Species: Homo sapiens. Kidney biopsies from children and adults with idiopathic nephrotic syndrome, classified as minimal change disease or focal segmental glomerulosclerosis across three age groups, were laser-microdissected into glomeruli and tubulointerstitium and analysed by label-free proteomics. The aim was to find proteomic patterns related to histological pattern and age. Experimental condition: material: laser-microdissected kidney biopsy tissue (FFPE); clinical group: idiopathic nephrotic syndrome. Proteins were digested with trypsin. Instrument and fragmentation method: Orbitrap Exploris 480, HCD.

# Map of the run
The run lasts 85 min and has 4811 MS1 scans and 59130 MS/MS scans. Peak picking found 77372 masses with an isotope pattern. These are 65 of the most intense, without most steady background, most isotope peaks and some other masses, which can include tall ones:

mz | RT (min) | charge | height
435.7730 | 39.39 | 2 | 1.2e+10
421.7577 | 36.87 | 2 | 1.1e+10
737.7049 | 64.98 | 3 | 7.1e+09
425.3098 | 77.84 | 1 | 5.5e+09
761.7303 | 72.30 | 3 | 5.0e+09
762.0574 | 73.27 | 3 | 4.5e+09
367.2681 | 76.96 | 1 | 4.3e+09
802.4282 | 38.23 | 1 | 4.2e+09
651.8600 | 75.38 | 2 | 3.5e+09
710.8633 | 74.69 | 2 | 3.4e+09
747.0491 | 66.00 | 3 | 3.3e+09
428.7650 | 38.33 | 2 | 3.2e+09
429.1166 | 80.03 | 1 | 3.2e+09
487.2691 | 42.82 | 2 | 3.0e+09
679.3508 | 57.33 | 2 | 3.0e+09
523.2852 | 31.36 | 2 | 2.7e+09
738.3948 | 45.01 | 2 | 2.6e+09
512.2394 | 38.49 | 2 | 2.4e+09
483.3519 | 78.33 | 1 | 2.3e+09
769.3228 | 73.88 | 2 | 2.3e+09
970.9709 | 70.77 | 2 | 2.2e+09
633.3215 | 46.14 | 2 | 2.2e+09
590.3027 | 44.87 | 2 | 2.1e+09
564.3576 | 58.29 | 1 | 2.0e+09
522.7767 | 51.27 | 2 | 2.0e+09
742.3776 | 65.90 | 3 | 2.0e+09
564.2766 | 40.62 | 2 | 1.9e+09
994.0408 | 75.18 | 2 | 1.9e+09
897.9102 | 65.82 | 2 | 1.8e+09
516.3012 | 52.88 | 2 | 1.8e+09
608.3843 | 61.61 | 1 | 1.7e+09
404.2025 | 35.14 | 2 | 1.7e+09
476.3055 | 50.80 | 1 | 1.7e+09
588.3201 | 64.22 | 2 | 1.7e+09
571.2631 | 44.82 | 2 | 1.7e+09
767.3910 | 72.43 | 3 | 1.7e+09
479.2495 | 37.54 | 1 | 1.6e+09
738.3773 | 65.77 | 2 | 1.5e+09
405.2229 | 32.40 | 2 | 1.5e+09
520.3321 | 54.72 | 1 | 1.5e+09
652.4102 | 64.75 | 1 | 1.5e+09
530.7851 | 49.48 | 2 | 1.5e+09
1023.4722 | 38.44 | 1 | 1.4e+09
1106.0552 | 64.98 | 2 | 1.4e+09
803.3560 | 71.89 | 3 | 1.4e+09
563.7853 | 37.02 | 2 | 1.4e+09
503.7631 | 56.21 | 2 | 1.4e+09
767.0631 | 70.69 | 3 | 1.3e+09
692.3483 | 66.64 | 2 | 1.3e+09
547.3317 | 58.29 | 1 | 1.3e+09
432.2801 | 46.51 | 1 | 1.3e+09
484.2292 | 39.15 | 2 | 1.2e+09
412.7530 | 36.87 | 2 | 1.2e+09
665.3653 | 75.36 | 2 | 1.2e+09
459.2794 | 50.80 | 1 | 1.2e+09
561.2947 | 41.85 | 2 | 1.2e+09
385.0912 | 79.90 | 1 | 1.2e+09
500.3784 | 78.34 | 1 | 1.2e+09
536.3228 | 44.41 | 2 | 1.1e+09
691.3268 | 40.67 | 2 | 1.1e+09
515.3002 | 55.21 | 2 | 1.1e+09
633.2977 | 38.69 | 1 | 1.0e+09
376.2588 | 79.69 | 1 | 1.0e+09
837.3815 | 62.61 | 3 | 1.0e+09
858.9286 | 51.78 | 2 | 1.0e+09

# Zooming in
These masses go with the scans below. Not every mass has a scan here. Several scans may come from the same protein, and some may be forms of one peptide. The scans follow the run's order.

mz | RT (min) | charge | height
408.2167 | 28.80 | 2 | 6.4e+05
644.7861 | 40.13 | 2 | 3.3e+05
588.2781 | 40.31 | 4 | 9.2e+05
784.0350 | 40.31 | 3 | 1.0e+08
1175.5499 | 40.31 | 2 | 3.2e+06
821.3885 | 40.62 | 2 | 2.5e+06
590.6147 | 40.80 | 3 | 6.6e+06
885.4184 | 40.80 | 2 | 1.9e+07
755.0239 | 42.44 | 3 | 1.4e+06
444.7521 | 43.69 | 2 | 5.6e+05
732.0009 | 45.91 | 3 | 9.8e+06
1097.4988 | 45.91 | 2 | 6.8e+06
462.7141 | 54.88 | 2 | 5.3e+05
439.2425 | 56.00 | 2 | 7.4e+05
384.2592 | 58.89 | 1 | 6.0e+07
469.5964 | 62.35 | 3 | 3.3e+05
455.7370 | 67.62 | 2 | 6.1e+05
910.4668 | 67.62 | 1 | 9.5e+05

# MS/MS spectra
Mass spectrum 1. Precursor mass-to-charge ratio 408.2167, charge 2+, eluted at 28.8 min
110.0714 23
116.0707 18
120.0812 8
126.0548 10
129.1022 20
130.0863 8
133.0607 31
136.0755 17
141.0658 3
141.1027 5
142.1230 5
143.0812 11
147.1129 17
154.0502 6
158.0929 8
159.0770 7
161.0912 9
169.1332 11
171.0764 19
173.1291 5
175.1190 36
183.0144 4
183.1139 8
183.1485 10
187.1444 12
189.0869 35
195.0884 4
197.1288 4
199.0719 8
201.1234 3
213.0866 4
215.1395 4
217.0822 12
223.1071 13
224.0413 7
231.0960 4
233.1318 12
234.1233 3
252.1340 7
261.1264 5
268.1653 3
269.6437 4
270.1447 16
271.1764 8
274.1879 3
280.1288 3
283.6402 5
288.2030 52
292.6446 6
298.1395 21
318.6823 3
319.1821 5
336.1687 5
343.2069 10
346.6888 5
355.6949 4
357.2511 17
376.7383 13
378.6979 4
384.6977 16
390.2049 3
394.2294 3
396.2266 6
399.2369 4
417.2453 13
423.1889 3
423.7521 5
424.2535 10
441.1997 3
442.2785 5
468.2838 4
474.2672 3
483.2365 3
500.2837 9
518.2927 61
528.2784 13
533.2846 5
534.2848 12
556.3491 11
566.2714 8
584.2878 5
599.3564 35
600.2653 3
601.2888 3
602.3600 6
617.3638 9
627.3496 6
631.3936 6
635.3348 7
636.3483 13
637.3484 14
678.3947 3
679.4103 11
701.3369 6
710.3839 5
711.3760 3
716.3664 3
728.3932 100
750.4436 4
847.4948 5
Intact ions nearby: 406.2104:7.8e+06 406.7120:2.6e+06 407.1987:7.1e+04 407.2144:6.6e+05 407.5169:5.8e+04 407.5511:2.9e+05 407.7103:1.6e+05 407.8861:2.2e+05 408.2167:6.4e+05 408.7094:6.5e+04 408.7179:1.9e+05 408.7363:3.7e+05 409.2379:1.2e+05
Annotated peaks: y1 +R 175.1190, y2 +L 288.2030, y3 +E 417.2453, y4 +T 518.2927, y5 +V 617.3638, y6 +E(-18.01) 728.3932, b2 +SE(-18.01) 199.0719, b3 +V 298.1395, y1-NH3 158.0929, y2-NH3 271.1764, y3-H2O 399.2369, y4-H2O 500.2837, y5-H2O 599.3564, y6-H2O 710.3839, y6-H2O++ 355.6949, b3-H2O 280.1288, a2 171.0764, a3 270.1447, internal-E(-18.01)VTE 441.1997
Rank 1: SE(-18.01)VTELR, 0.25 or none of these, 0.75
From: Keratin, type I cytoskeletal 16 (KRT16, P08779) (or a close relative), a common contaminant, if the peptide is right

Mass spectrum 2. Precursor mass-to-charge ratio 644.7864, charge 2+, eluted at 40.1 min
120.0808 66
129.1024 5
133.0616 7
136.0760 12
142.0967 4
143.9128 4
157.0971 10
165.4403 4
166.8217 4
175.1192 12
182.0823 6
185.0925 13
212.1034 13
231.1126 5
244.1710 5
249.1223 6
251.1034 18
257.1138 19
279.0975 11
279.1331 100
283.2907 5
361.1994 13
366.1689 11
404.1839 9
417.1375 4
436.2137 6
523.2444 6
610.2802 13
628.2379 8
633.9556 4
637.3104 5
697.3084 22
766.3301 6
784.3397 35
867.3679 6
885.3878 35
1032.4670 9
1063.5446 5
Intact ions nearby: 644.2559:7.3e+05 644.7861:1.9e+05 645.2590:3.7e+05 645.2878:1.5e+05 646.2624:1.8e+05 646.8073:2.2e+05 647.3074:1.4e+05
Annotated peaks: y1 +R 175.1192, y4 +SSS 436.2137, y5 +S 523.2444, y6 +S 610.2802, y7 +S 697.3084, y8 +S 784.3397, y9 +T 885.3878, y10 +F 1032.4670, b2 +(+27.99)-EV 257.1138, b3 +F 404.1839, b7 766.3301, y9-H2O 867.3679, internal-FT-H2O 231.1126, internal-FT 249.1223, immonium F 120.0808
Rank 1: (+27.99)-EVFTSSSSSSSR, 0.85 or none of these, 0.15
From: Keratin, type I cytoskeletal 16 (KRT16, P08779) (or a close relative), a common contaminant

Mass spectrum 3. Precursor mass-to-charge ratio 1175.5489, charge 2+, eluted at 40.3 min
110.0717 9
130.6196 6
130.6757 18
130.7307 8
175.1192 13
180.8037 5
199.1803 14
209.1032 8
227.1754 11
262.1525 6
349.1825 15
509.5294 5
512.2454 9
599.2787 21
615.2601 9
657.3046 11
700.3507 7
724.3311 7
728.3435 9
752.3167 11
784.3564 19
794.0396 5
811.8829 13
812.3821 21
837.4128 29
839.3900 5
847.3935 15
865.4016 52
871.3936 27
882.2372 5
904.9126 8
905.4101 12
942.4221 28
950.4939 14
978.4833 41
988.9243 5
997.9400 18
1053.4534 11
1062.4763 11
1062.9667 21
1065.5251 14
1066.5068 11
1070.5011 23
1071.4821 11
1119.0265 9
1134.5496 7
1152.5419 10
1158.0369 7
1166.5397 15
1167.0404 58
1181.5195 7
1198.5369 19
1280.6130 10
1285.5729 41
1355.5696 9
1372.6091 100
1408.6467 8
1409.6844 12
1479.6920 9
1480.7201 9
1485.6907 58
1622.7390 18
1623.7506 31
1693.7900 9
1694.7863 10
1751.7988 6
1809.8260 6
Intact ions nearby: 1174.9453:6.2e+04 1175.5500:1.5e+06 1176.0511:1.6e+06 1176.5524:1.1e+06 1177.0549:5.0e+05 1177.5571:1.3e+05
Annotated peaks: y1 +R 175.1192, y2 +S 262.1525, y3 +S 349.1825, y4 +Y 512.2454, y5 +S 599.2787, y7 +GQ 784.3564, y8 +S 871.3936, y9 +A 942.4221, y10 +Q 1070.5011, y11 +Q 1198.5369, y12 +S 1285.5729, y13 +S 1372.6091, y14 +L 1485.6907, y15 +H 1622.7390, y15++ 811.8829, y16 +A 1693.7900, y16++ 847.3935, y17++ +D 904.9126, y19++ +GE 997.9400, y20++ +E 1062.4763, y21++ +L 1119.0265, b2 +LL 227.1754, b6 657.3046, b7 +A 728.3435, b8 +H 865.4016, b9 +L 978.4833, b10 +S 1065.5251, b11 +S 1152.5419, b12 +Q 1280.6130, b13 +Q 1408.6467, b14 +A 1479.6920, b16 +SG 1623.7506, b16++ 812.3821, b17 +Q 1751.7988, y10-NH3 1053.4534, y11-NH3 1181.5195, y13-NH3 1355.5696, y19-H2O++ 988.9243, b11-H2O 1134.5496, a2 199.1803, a7 700.3507, a8 837.4128, a9 950.4939, prec-H2O++ 1166.5397, prec-NH3++ 1167.0404, internal-AH 209.1032, immonium H 110.0717, y17++ iso1 905.4101, y16 iso1 1694.7863
Rank 1: LLEGEDAHLSSQQASGQSYSSR, 0.99
From: Keratin, type I cytoskeletal 16 (KRT16, P08779) (or a close relative), a common contaminant

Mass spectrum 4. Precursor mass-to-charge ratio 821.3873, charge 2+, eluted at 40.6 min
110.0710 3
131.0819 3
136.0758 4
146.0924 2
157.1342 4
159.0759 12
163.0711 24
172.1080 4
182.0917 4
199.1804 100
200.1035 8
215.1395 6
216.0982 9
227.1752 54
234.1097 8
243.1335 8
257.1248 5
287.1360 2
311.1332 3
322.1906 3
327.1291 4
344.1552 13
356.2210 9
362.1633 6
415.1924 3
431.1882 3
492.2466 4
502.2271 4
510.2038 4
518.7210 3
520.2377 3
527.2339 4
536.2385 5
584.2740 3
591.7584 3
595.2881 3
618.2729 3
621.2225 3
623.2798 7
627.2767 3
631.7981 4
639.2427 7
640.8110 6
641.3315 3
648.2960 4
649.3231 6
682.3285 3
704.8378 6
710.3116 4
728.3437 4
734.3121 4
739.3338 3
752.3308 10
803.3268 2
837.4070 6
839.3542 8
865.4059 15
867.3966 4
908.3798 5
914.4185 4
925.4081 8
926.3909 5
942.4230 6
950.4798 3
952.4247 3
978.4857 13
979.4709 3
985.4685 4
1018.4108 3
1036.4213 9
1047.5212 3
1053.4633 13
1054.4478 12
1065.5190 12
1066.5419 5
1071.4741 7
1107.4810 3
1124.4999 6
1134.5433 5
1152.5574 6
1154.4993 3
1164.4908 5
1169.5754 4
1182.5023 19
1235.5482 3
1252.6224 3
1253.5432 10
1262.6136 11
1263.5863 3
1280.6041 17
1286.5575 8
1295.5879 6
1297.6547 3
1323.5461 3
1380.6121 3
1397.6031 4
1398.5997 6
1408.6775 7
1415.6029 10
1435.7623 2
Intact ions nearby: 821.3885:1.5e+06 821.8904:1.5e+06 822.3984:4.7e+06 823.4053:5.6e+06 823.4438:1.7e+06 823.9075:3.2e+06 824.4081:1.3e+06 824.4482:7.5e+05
Against scan 3, the neutral mass is about 708.32 Da lighter. The peaks in common include that scan's b2, b7, b8, b9, b10, b11, b12 and b13. Shifted by that mass: that scan's y8 to 163.0711 (y2 here), y15 to 914.4185 (y9 here), y16 to 985.4685 (y10 here).
Annotated peaks: y2 +SG 163.0711, y3 +A 234.1097, y4 +Q 362.1633, y9 914.4185, y10 +A 985.4685, y13 +GED 1286.5575, y14 +E 1415.6029, b2 +LL 227.1752, b3 +E 356.2210, b7 728.3437, b8 +H 865.4059, b9 +L 978.4857, b10 +S 1065.5190, b11 +S 1152.5574, b12 +Q 1280.6041, b12++ 640.8110, b13 +Q 1408.6775, b13++ 704.8378, y3-H2O 216.0982, y4-H2O 344.1552, y14-H2O 1397.6031, b10-H2O 1047.5212, b11-H2O 1134.5433, b12-H2O 1262.6136, b12-NH3 1263.5863, b12-H2O++ 631.7981, a2 199.1804, a8 837.4070, a12 1252.6224, internal-AS-CO 131.0819, internal-AS 159.0759, internal-QA-CO 172.1080, internal-QA 200.1035, internal-LE-CO 215.1395, internal-LE 243.1335, internal-QQ 257.1248, internal-QAS 287.1360, internal-SQQA 415.1924, internal-SSQQ 431.1882, immonium H 110.0710, y14-H2O iso1 1398.5997
Rank 1: LLEGEDAHLSSQQASG, 0.99
From: Keratin, type I cytoskeletal 16 (KRT16, P08779) (or a close relative), a common contaminant

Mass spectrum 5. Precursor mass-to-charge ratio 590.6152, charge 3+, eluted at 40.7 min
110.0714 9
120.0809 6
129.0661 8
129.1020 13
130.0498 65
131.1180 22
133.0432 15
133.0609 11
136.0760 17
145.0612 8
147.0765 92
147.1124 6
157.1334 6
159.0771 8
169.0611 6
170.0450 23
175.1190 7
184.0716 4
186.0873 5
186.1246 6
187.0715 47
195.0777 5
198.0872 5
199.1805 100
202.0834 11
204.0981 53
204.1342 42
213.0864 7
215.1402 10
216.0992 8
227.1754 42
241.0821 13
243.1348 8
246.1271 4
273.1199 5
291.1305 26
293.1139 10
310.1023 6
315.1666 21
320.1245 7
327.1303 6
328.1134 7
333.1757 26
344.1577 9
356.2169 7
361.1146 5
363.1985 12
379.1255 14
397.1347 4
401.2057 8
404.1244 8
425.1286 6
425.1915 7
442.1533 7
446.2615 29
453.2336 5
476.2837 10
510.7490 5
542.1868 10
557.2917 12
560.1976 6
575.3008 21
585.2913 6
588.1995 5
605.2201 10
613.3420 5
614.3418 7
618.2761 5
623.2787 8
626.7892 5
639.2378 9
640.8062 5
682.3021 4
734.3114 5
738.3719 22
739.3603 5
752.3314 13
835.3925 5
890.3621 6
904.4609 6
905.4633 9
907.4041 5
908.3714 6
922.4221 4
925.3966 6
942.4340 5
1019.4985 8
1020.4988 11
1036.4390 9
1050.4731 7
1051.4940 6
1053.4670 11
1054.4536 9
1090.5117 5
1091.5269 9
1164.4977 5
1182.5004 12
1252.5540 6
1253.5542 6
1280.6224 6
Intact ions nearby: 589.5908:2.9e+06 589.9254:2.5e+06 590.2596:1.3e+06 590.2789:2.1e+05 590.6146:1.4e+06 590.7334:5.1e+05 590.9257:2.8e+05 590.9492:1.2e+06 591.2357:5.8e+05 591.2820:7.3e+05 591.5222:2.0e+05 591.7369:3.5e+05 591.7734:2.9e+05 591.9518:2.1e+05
Relative to scan 4, the neutral mass is about 128.06 Da heavier. Shared peaks include that scan's b2, b3, b12 and b12++. Shifted by that mass: scan 4's y2 to 291.1305 (y3 here).
Annotated peaks: y1 +Q 147.0765, y2 +G 204.0981, y3 +S 291.1305, y6 +QQA 618.2761, b2 +LL 227.1754, b3 +E 356.2169, b12 1280.6224, b12++ 640.8062, y1-H2O 129.0661, y1-NH3 130.0498, y2-H2O 186.0873, y2-NH3 187.0715, y3-H2O 273.1199, y4-H2O 344.1577, a2 199.1805, internal-ASG-H2O 198.0872, internal-ASG 216.0992, immonium H 110.0714
Rank 1: LLEGEDAHLSSQQASGQ, 0.90
From: Keratin, type I cytoskeletal 16 (KRT16, P08779) (or a close relative), a common contaminant

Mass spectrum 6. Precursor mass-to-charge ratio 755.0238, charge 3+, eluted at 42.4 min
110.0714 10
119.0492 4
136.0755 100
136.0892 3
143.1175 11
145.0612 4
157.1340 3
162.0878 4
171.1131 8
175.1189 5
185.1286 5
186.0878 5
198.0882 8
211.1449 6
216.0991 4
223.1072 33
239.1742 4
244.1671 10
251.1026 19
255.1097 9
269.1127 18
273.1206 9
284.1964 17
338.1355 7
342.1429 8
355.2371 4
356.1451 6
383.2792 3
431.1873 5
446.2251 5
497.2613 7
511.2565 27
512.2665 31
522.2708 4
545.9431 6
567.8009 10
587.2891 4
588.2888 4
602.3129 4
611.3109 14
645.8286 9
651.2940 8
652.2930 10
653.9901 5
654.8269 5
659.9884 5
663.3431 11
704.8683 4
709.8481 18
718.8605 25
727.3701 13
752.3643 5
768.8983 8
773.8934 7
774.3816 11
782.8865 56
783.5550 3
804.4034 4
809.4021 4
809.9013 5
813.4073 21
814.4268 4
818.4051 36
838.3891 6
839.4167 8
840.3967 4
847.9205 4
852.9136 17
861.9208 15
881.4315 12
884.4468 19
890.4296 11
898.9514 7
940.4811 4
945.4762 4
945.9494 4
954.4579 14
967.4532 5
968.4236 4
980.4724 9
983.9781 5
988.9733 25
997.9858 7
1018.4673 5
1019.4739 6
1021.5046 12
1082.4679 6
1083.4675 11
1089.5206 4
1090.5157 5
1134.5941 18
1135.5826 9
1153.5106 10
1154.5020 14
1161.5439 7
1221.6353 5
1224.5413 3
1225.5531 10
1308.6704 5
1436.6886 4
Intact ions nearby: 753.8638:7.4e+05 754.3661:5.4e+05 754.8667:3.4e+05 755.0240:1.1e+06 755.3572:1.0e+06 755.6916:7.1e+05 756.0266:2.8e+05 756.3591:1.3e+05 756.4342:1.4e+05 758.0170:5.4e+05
Annotated peaks: y2 +YS 269.1127, y3 +S 356.1451, b3 +RLL 383.2792, b7 813.4073, b8 +A 884.4468, b9 +H 1021.5046, b9++ 511.2565, b10 +L 1134.5941, b10++ 567.8009, b11 +S 1221.6353, b11++ 611.3109, b12 +S 1308.6704, b12++ 654.8269, b13 +Q 1436.6886, b13++ 718.8605, b14++ +Q 782.8865, b15++ +A 818.4051, b16++ +S 861.9208, b17++ +G 890.4296, b18++ +Q 954.4579, b19++ +S 997.9858, y2-H2O 251.1026, y3-H2O 338.1355, y12-H2O 1224.5413, y12-NH3 1225.5531, b11-H2O++ 602.3129, b12-H2O++ 645.8286, b13-H2O++ 709.8481, b14-H2O++ 773.8934, b14-NH3++ 774.3816, b15-H2O++ 809.4021, b15-NH3++ 809.9013, b16-H2O++ 852.9136, b17-H2O++ 881.4315, b18-H2O++ 945.4762, b18-NH3++ 945.9494, b19-H2O++ 988.9733, internal-SG 145.0612, internal-GQ 186.0878, internal-SQ-H2O 198.0882, internal-SQ 216.0991, internal-SGQ-H2O 255.1097, internal-SGQ 273.1206, internal-SSQQ 431.1873, immonium H 110.0714, immonium Y 136.0755
Rank 1: RLLEGEDAHLSSQQASGQSYS, 0.99
From: Keratin, type I cytoskeletal 16 (KRT16, P08779) (or a close relative), a common contaminant

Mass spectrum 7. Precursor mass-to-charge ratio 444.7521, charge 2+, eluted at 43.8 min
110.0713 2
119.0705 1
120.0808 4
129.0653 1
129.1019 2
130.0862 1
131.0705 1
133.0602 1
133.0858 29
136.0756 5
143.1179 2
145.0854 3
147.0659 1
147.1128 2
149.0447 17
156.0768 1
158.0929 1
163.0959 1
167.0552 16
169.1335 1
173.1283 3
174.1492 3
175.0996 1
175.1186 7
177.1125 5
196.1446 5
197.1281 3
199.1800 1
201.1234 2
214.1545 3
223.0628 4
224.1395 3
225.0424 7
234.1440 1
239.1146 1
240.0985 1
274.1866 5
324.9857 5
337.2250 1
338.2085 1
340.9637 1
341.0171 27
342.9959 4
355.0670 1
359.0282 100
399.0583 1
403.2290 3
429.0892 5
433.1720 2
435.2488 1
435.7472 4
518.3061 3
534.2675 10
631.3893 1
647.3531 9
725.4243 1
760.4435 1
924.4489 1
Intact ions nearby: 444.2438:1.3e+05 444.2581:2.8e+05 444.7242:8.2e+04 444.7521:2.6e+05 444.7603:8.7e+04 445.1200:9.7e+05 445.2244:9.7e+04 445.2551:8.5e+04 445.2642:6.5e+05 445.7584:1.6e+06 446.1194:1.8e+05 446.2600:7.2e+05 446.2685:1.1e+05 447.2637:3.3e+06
Annotated peaks: y1 +R 175.1186, y2 +V 274.1866, y3 +E 403.2290, y4 +M 534.2675, y5 +I 647.3531, y6 +L 760.4435, y1-NH3 158.0929, b2-H2O 224.1395, b3-H2O 337.2250, b3-NH3 338.2085, a2 214.1545, prec-H2O++ 435.7472
Rank 1: QLIMEVR, 0.90
From: Desmocollin-1 (DSC1, Q08554), a common contaminant

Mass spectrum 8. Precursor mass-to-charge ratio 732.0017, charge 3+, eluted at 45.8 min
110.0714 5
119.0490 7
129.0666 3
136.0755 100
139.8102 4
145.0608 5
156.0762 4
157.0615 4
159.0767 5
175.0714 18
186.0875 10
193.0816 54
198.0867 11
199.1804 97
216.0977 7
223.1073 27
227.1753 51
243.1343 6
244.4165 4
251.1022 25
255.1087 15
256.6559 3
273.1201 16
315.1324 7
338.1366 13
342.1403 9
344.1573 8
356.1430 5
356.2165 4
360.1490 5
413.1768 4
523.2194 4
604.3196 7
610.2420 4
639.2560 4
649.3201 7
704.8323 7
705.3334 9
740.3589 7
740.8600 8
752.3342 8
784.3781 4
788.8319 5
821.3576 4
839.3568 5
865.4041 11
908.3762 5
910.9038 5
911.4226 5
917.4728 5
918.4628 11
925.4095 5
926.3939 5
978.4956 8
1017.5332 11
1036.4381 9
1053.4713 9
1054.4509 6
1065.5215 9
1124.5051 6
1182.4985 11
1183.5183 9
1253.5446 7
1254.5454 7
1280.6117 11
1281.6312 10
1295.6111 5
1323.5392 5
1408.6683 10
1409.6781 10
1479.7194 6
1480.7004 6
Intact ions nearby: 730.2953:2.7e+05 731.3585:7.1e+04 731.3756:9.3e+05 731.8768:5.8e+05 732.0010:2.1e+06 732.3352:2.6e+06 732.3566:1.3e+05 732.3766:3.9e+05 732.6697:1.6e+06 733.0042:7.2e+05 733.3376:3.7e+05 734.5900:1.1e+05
Relative to scan 3, the neutral mass is about 156.10 Da lighter. The peaks in common include that scan's b2, b8, b9, b10, b12, b13 and b14. Shifted by that mass: scan 3's y3 to 193.0816 (y2 here), y4 to 356.1430 (y3 here).
Annotated peaks: y2 +SS 193.0816, y3 +Y 356.1430, b2 +LL 227.1753, b3 +E 356.2165, b8 865.4041, b9 +L 978.4956, b10 +S 1065.5215, b12 +SQ 1280.6117, b13 +Q 1408.6683, b13++ 704.8323, b14 +A 1479.7194, b14++ 740.3589, y2-H2O 175.0714, y3-H2O 338.1366, y6-H2O 610.2420, b18-NH3++ 911.4226, a2 199.1804, internal-SG 145.0608, internal-AS 159.0767, internal-GQ 186.0875, internal-SQ-H2O 198.0867, internal-SQ 216.0977, internal-SY-CO 223.1073, internal-LE 243.1343, internal-SY 251.1022, internal-SGQ-H2O 255.1087, internal-SGQ 273.1201, internal-SQQ 344.1573, internal-SGQS 360.1490, immonium H 110.0714, immonium Y 136.0755, b13++ iso1 705.3334, b14++ iso1 740.8600, b13 iso1 1409.6781
Rank 1: LLEGEDAHLSSQQASGQSYSS, 0.99
From: Keratin, type I cytoskeletal 16 (KRT16, P08779) (or a close relative), a common contaminant

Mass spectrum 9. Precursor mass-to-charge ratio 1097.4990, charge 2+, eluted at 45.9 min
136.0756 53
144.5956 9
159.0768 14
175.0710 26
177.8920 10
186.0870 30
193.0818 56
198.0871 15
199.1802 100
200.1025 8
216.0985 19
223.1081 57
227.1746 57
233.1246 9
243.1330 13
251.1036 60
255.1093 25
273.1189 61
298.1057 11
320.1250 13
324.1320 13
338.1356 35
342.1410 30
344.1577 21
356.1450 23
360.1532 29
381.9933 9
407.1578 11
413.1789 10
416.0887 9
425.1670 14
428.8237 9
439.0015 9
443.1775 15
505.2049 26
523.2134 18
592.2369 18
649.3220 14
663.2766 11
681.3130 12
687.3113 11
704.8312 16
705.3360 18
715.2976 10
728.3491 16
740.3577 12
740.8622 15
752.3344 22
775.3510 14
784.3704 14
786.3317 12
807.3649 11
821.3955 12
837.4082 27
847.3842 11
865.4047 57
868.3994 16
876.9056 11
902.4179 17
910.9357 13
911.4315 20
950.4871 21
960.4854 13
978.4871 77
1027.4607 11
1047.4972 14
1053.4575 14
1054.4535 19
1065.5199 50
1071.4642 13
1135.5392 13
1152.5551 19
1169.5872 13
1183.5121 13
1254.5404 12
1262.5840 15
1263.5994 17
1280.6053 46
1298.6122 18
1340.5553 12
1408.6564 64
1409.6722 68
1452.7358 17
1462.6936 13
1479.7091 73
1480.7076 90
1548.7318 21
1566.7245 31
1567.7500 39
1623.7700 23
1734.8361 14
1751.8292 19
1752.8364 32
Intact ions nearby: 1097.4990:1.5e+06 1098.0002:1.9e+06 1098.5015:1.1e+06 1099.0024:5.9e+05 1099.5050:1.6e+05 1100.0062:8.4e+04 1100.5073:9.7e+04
Same neutral mass as scan 8, in a different charge state and at about the same time. Recurring here: scan 8's b10, b12, b13, b13++, b14, b14++, y2 and y3.
Annotated peaks: y2 +SS 193.0818, y3 +Y 356.1450, y4 +S 443.1775, y7 +SGQ 715.2976, y8 +A 786.3317, b2 +LL 227.1746, b7 728.3491, b8 +H 865.4047, b9 +L 978.4871, b10 +S 1065.5199, b11 +S 1152.5551, b12 +Q 1280.6053, b13 +Q 1408.6564, b13++ 704.8312, b14 +A 1479.7091, b14++ 740.3577, b15 +S 1566.7245, b16 +G 1623.7700, b17 +Q 1751.8292, y2-H2O 175.0710, y3-H2O 338.1356, y4-H2O 425.1670, b8-H2O 847.3842, b9-H2O 960.4854, b10-H2O 1047.4972, b12-H2O 1262.5840, b12-NH3 1263.5994, b14-NH3 1462.6936, b15-H2O 1548.7318, b15-NH3++ 775.3510, b18-H2O++ 910.9357, b18-NH3++ 911.4315, a2 199.1802, a8 837.4082, internal-AS 159.0768, internal-GQ 186.0870, internal-SQ-H2O 198.0871, internal-QA 200.1025, internal-SQ 216.0985, internal-SY-CO 223.1081, internal-LE 243.1330, internal-SY 251.1036, internal-SGQ-H2O 255.1093, internal-SGQ 273.1189, internal-DAH 324.1320, internal-SQQ 344.1577, internal-SGQS 360.1532, immonium Y 136.0756, b13++ iso1 705.3360, b14++ iso1 740.8622, b14 iso1 1480.7076, b17 iso1 1752.8364
Rank 1: LLEGEDAHLSSQQASGQSYSS, 0.99
From: Keratin, type I cytoskeletal 16 (KRT16, P08779) (or a close relative), a common contaminant

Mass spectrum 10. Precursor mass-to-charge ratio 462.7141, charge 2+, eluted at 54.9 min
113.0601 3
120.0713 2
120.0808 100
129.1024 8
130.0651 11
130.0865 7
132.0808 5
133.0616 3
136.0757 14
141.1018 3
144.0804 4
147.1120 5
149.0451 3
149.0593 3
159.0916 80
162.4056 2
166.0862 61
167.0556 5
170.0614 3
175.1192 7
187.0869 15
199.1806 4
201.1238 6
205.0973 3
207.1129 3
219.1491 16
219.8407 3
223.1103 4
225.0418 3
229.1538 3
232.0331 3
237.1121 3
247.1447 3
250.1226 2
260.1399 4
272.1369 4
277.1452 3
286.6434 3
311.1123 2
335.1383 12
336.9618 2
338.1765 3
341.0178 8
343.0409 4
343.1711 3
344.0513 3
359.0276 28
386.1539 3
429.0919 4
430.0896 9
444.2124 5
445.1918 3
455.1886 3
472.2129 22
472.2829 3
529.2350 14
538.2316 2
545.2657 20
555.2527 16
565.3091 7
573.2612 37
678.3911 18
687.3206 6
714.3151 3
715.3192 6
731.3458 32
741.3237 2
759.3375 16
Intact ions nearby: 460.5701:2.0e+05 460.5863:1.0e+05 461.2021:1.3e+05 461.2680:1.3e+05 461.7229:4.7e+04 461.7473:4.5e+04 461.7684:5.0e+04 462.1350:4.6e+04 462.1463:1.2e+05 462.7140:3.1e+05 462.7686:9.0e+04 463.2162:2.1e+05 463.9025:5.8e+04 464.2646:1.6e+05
Annotated peaks: y1 +F 166.0862, b2 +RD 272.1369, b3 +A 343.1711, b4 +E 472.2129, b5 +T 573.2612, b6 +W 759.3375, b4-NH3 455.1886, b5-H2O 555.2527, b6-H2O 741.3237, a5 545.2657, a6 731.3458, immonium F 120.0808, immonium W 159.0916
Rank 1: RDAETWF, 0.95
From: Keratin, type I cytoskeletal 16 (KRT16, P08779) (or a close relative), a common contaminant

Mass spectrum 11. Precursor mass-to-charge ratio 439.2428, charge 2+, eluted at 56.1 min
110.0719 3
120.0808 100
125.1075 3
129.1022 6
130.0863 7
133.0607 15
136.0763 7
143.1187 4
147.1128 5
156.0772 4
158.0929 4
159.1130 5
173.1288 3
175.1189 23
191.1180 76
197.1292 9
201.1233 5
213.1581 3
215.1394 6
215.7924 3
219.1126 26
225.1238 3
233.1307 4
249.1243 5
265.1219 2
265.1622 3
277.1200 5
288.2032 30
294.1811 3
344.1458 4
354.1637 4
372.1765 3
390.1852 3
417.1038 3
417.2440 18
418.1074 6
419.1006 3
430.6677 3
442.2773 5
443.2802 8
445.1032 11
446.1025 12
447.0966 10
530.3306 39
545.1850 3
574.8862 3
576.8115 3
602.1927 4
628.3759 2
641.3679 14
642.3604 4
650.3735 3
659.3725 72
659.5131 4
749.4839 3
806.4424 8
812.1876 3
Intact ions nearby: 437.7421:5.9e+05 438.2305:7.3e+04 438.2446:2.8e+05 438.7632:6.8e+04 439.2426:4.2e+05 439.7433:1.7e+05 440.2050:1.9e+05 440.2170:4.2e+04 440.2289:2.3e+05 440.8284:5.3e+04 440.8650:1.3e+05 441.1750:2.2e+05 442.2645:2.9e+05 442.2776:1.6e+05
Annotated peaks: y1 +R 175.1189, y2 +L 288.2032, y3 +E 417.2440, y4 +I 530.3306, y5 +E 659.3725, y6 +F 806.4424, b2 +AF 219.1126, y1-NH3 158.0929, y5-H2O 641.3679, a2 191.1180, internal-FE-CO 249.1243, internal-FE 277.1200, internal-EIE-H2O 354.1637, internal-EIE 372.1765, immonium F 120.0808
Rank 1: AFEIELR, 0.90 or AFELELR, 0.05
The sequence fits with Ile and with Leu.
From: PDZ domain-containing protein GIPC2 (GIPC2, Q8TF65) (or a close relative)

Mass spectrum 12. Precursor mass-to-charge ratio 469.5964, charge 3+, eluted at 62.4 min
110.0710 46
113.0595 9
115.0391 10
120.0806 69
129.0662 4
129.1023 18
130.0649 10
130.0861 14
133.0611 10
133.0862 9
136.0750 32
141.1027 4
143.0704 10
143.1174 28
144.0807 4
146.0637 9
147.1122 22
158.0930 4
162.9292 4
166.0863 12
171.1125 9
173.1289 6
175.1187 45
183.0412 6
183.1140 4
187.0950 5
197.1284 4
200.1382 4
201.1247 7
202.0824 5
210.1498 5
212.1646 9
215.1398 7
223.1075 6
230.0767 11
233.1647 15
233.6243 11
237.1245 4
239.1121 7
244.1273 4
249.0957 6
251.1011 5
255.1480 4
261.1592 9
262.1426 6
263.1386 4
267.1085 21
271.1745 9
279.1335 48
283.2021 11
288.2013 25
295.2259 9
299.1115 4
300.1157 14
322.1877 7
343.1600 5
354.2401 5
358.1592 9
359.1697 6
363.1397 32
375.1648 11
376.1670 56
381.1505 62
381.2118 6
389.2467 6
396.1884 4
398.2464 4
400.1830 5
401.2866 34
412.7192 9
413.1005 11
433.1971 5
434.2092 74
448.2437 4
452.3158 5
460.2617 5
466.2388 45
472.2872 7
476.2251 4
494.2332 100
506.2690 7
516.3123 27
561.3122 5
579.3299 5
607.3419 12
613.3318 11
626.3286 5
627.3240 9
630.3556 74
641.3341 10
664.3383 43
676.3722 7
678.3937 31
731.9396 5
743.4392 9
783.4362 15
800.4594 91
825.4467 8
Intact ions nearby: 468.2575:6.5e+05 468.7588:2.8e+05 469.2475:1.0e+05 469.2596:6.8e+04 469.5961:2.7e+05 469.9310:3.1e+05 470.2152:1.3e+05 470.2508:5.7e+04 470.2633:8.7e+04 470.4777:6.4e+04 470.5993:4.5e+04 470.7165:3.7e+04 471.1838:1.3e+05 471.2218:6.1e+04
Annotated peaks: y1 +R 175.1187, y2 +I 288.2013, y3 +I 401.2866, y4 +D 516.3123, y5 +N 630.3556, y6 +I 743.4392, y7 +G 800.4594, b2 +HE 267.1085, b3 +N 381.1505, b4 +I 494.2332, b6 +IG 664.3383, y1-NH3 158.0930, y2-NH3 271.1745, y5-NH3 613.3318, y7-NH3 783.4362, b2-H2O 249.0957, b3-H2O 363.1397, b4-H2O 476.2251, a2 239.1121, a4 466.2388, internal-IG-CO 143.1174, internal-IG 171.1125, internal-ND-CO 202.0824, internal-ND 230.0767, internal-IND 343.1600, internal-GIND 400.1830, immonium H 110.0710
Rank 1: HENIIGINDIIR, 0.99
From: Mitogen-activated protein kinase 1 (MAPK1, P28482)

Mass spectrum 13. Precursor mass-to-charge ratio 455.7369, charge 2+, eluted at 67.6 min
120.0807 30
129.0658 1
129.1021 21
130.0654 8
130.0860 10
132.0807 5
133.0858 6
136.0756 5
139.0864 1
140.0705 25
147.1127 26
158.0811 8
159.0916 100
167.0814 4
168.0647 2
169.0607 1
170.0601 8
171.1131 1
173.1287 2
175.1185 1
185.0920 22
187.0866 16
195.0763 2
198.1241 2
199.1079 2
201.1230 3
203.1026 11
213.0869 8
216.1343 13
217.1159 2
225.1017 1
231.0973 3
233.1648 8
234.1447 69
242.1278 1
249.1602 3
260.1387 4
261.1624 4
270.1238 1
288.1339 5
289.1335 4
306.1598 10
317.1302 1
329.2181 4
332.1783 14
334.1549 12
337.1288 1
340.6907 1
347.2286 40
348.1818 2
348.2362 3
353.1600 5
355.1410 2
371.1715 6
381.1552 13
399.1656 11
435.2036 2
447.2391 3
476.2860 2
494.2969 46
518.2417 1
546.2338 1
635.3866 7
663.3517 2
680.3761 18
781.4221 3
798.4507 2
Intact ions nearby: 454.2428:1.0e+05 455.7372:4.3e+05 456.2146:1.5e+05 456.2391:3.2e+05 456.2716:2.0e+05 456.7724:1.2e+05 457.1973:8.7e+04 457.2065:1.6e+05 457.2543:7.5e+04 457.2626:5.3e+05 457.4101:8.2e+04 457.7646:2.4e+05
Annotated peaks: y1 +K 147.1127, y2 +S 234.1447, y3 +L 347.2286, y4 +F 494.2969, y5 +W 680.3761, y5++ 340.6907, y6 +T 781.4221, b2 +ET 231.0973, y1-H2O 129.1021, y1-NH3 130.0860, y2-H2O 216.1343, y2-NH3 217.1159, y3-H2O 329.2181, y4-H2O 476.2860, y5-NH3 663.3517, y5-NH3++ 332.1783, b2-H2O 213.0869, b3-H2O 399.1656, b4-H2O 546.2338, a2 203.1026, internal-LS-CO 173.1287, internal-LS 201.1230, internal-TW-CO 260.1387, internal-TW-H2O 270.1238, internal-TW 288.1339, internal-WF-CO 306.1598, internal-WF 334.1549, internal-TWF 435.2036, internal-WFL 447.2391, immonium F 120.0807, immonium W 159.0916
Rank 1: ETWFLSK, 0.99
From: Keratin, type I cytoskeletal 16 (KRT16, P08779) (or a close relative), a common contaminant

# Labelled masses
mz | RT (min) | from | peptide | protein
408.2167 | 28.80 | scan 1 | SE(-18.01)VTELR (only a guess) | KRT16 (or a close relative), a contaminant, if the peptide is right
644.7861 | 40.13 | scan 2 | (+27.99)-EVFTSSSSSSSR | KRT16 (or a close relative), a contaminant
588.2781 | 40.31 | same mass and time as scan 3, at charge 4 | LLEGEDAHLSSQQASGQSYSSR | KRT16 (or a close relative), a contaminant
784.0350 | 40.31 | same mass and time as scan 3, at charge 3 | LLEGEDAHLSSQQASGQSYSSR | KRT16 (or a close relative), a contaminant
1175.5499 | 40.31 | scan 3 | LLEGEDAHLSSQQASGQSYSSR | KRT16 (or a close relative), a contaminant
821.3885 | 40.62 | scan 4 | LLEGEDAHLSSQQASG | KRT16 (or a close relative), a contaminant
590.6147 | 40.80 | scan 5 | LLEGEDAHLSSQQASGQ | KRT16 (or a close relative), a contaminant
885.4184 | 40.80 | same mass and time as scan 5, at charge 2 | LLEGEDAHLSSQQASGQ | KRT16 (or a close relative), a contaminant
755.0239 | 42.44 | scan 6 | RLLEGEDAHLSSQQASGQSYS | KRT16 (or a close relative), a contaminant
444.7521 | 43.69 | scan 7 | QLIMEVR | DSC1, a contaminant
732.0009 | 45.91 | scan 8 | LLEGEDAHLSSQQASGQSYSS | KRT16 (or a close relative), a contaminant
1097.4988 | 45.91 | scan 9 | LLEGEDAHLSSQQASGQSYSS | KRT16 (or a close relative), a contaminant
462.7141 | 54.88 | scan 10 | RDAETWF | KRT16 (or a close relative), a contaminant
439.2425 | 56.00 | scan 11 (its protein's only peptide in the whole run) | AFEIELR | GIPC2 (or a close relative) (rests on one peptide)
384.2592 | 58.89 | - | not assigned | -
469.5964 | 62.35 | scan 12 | HENIIGINDIIR | MAPK1
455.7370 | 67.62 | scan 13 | ETWFLSK | KRT16 (or a close relative), a contaminant
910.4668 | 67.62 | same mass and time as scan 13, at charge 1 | ETWFLSK | KRT16 (or a close relative), a contaminant

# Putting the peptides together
- Scans 2, 3, 4, 5, 6, 8, 9, 10 and 13: 8 peptides of Keratin, type I cytoskeletal 16 (KRT16, P08779), a common contaminant. These scans cover residues 302-311 and 419-453 of its 473 residues. Scan 1 may belong here too.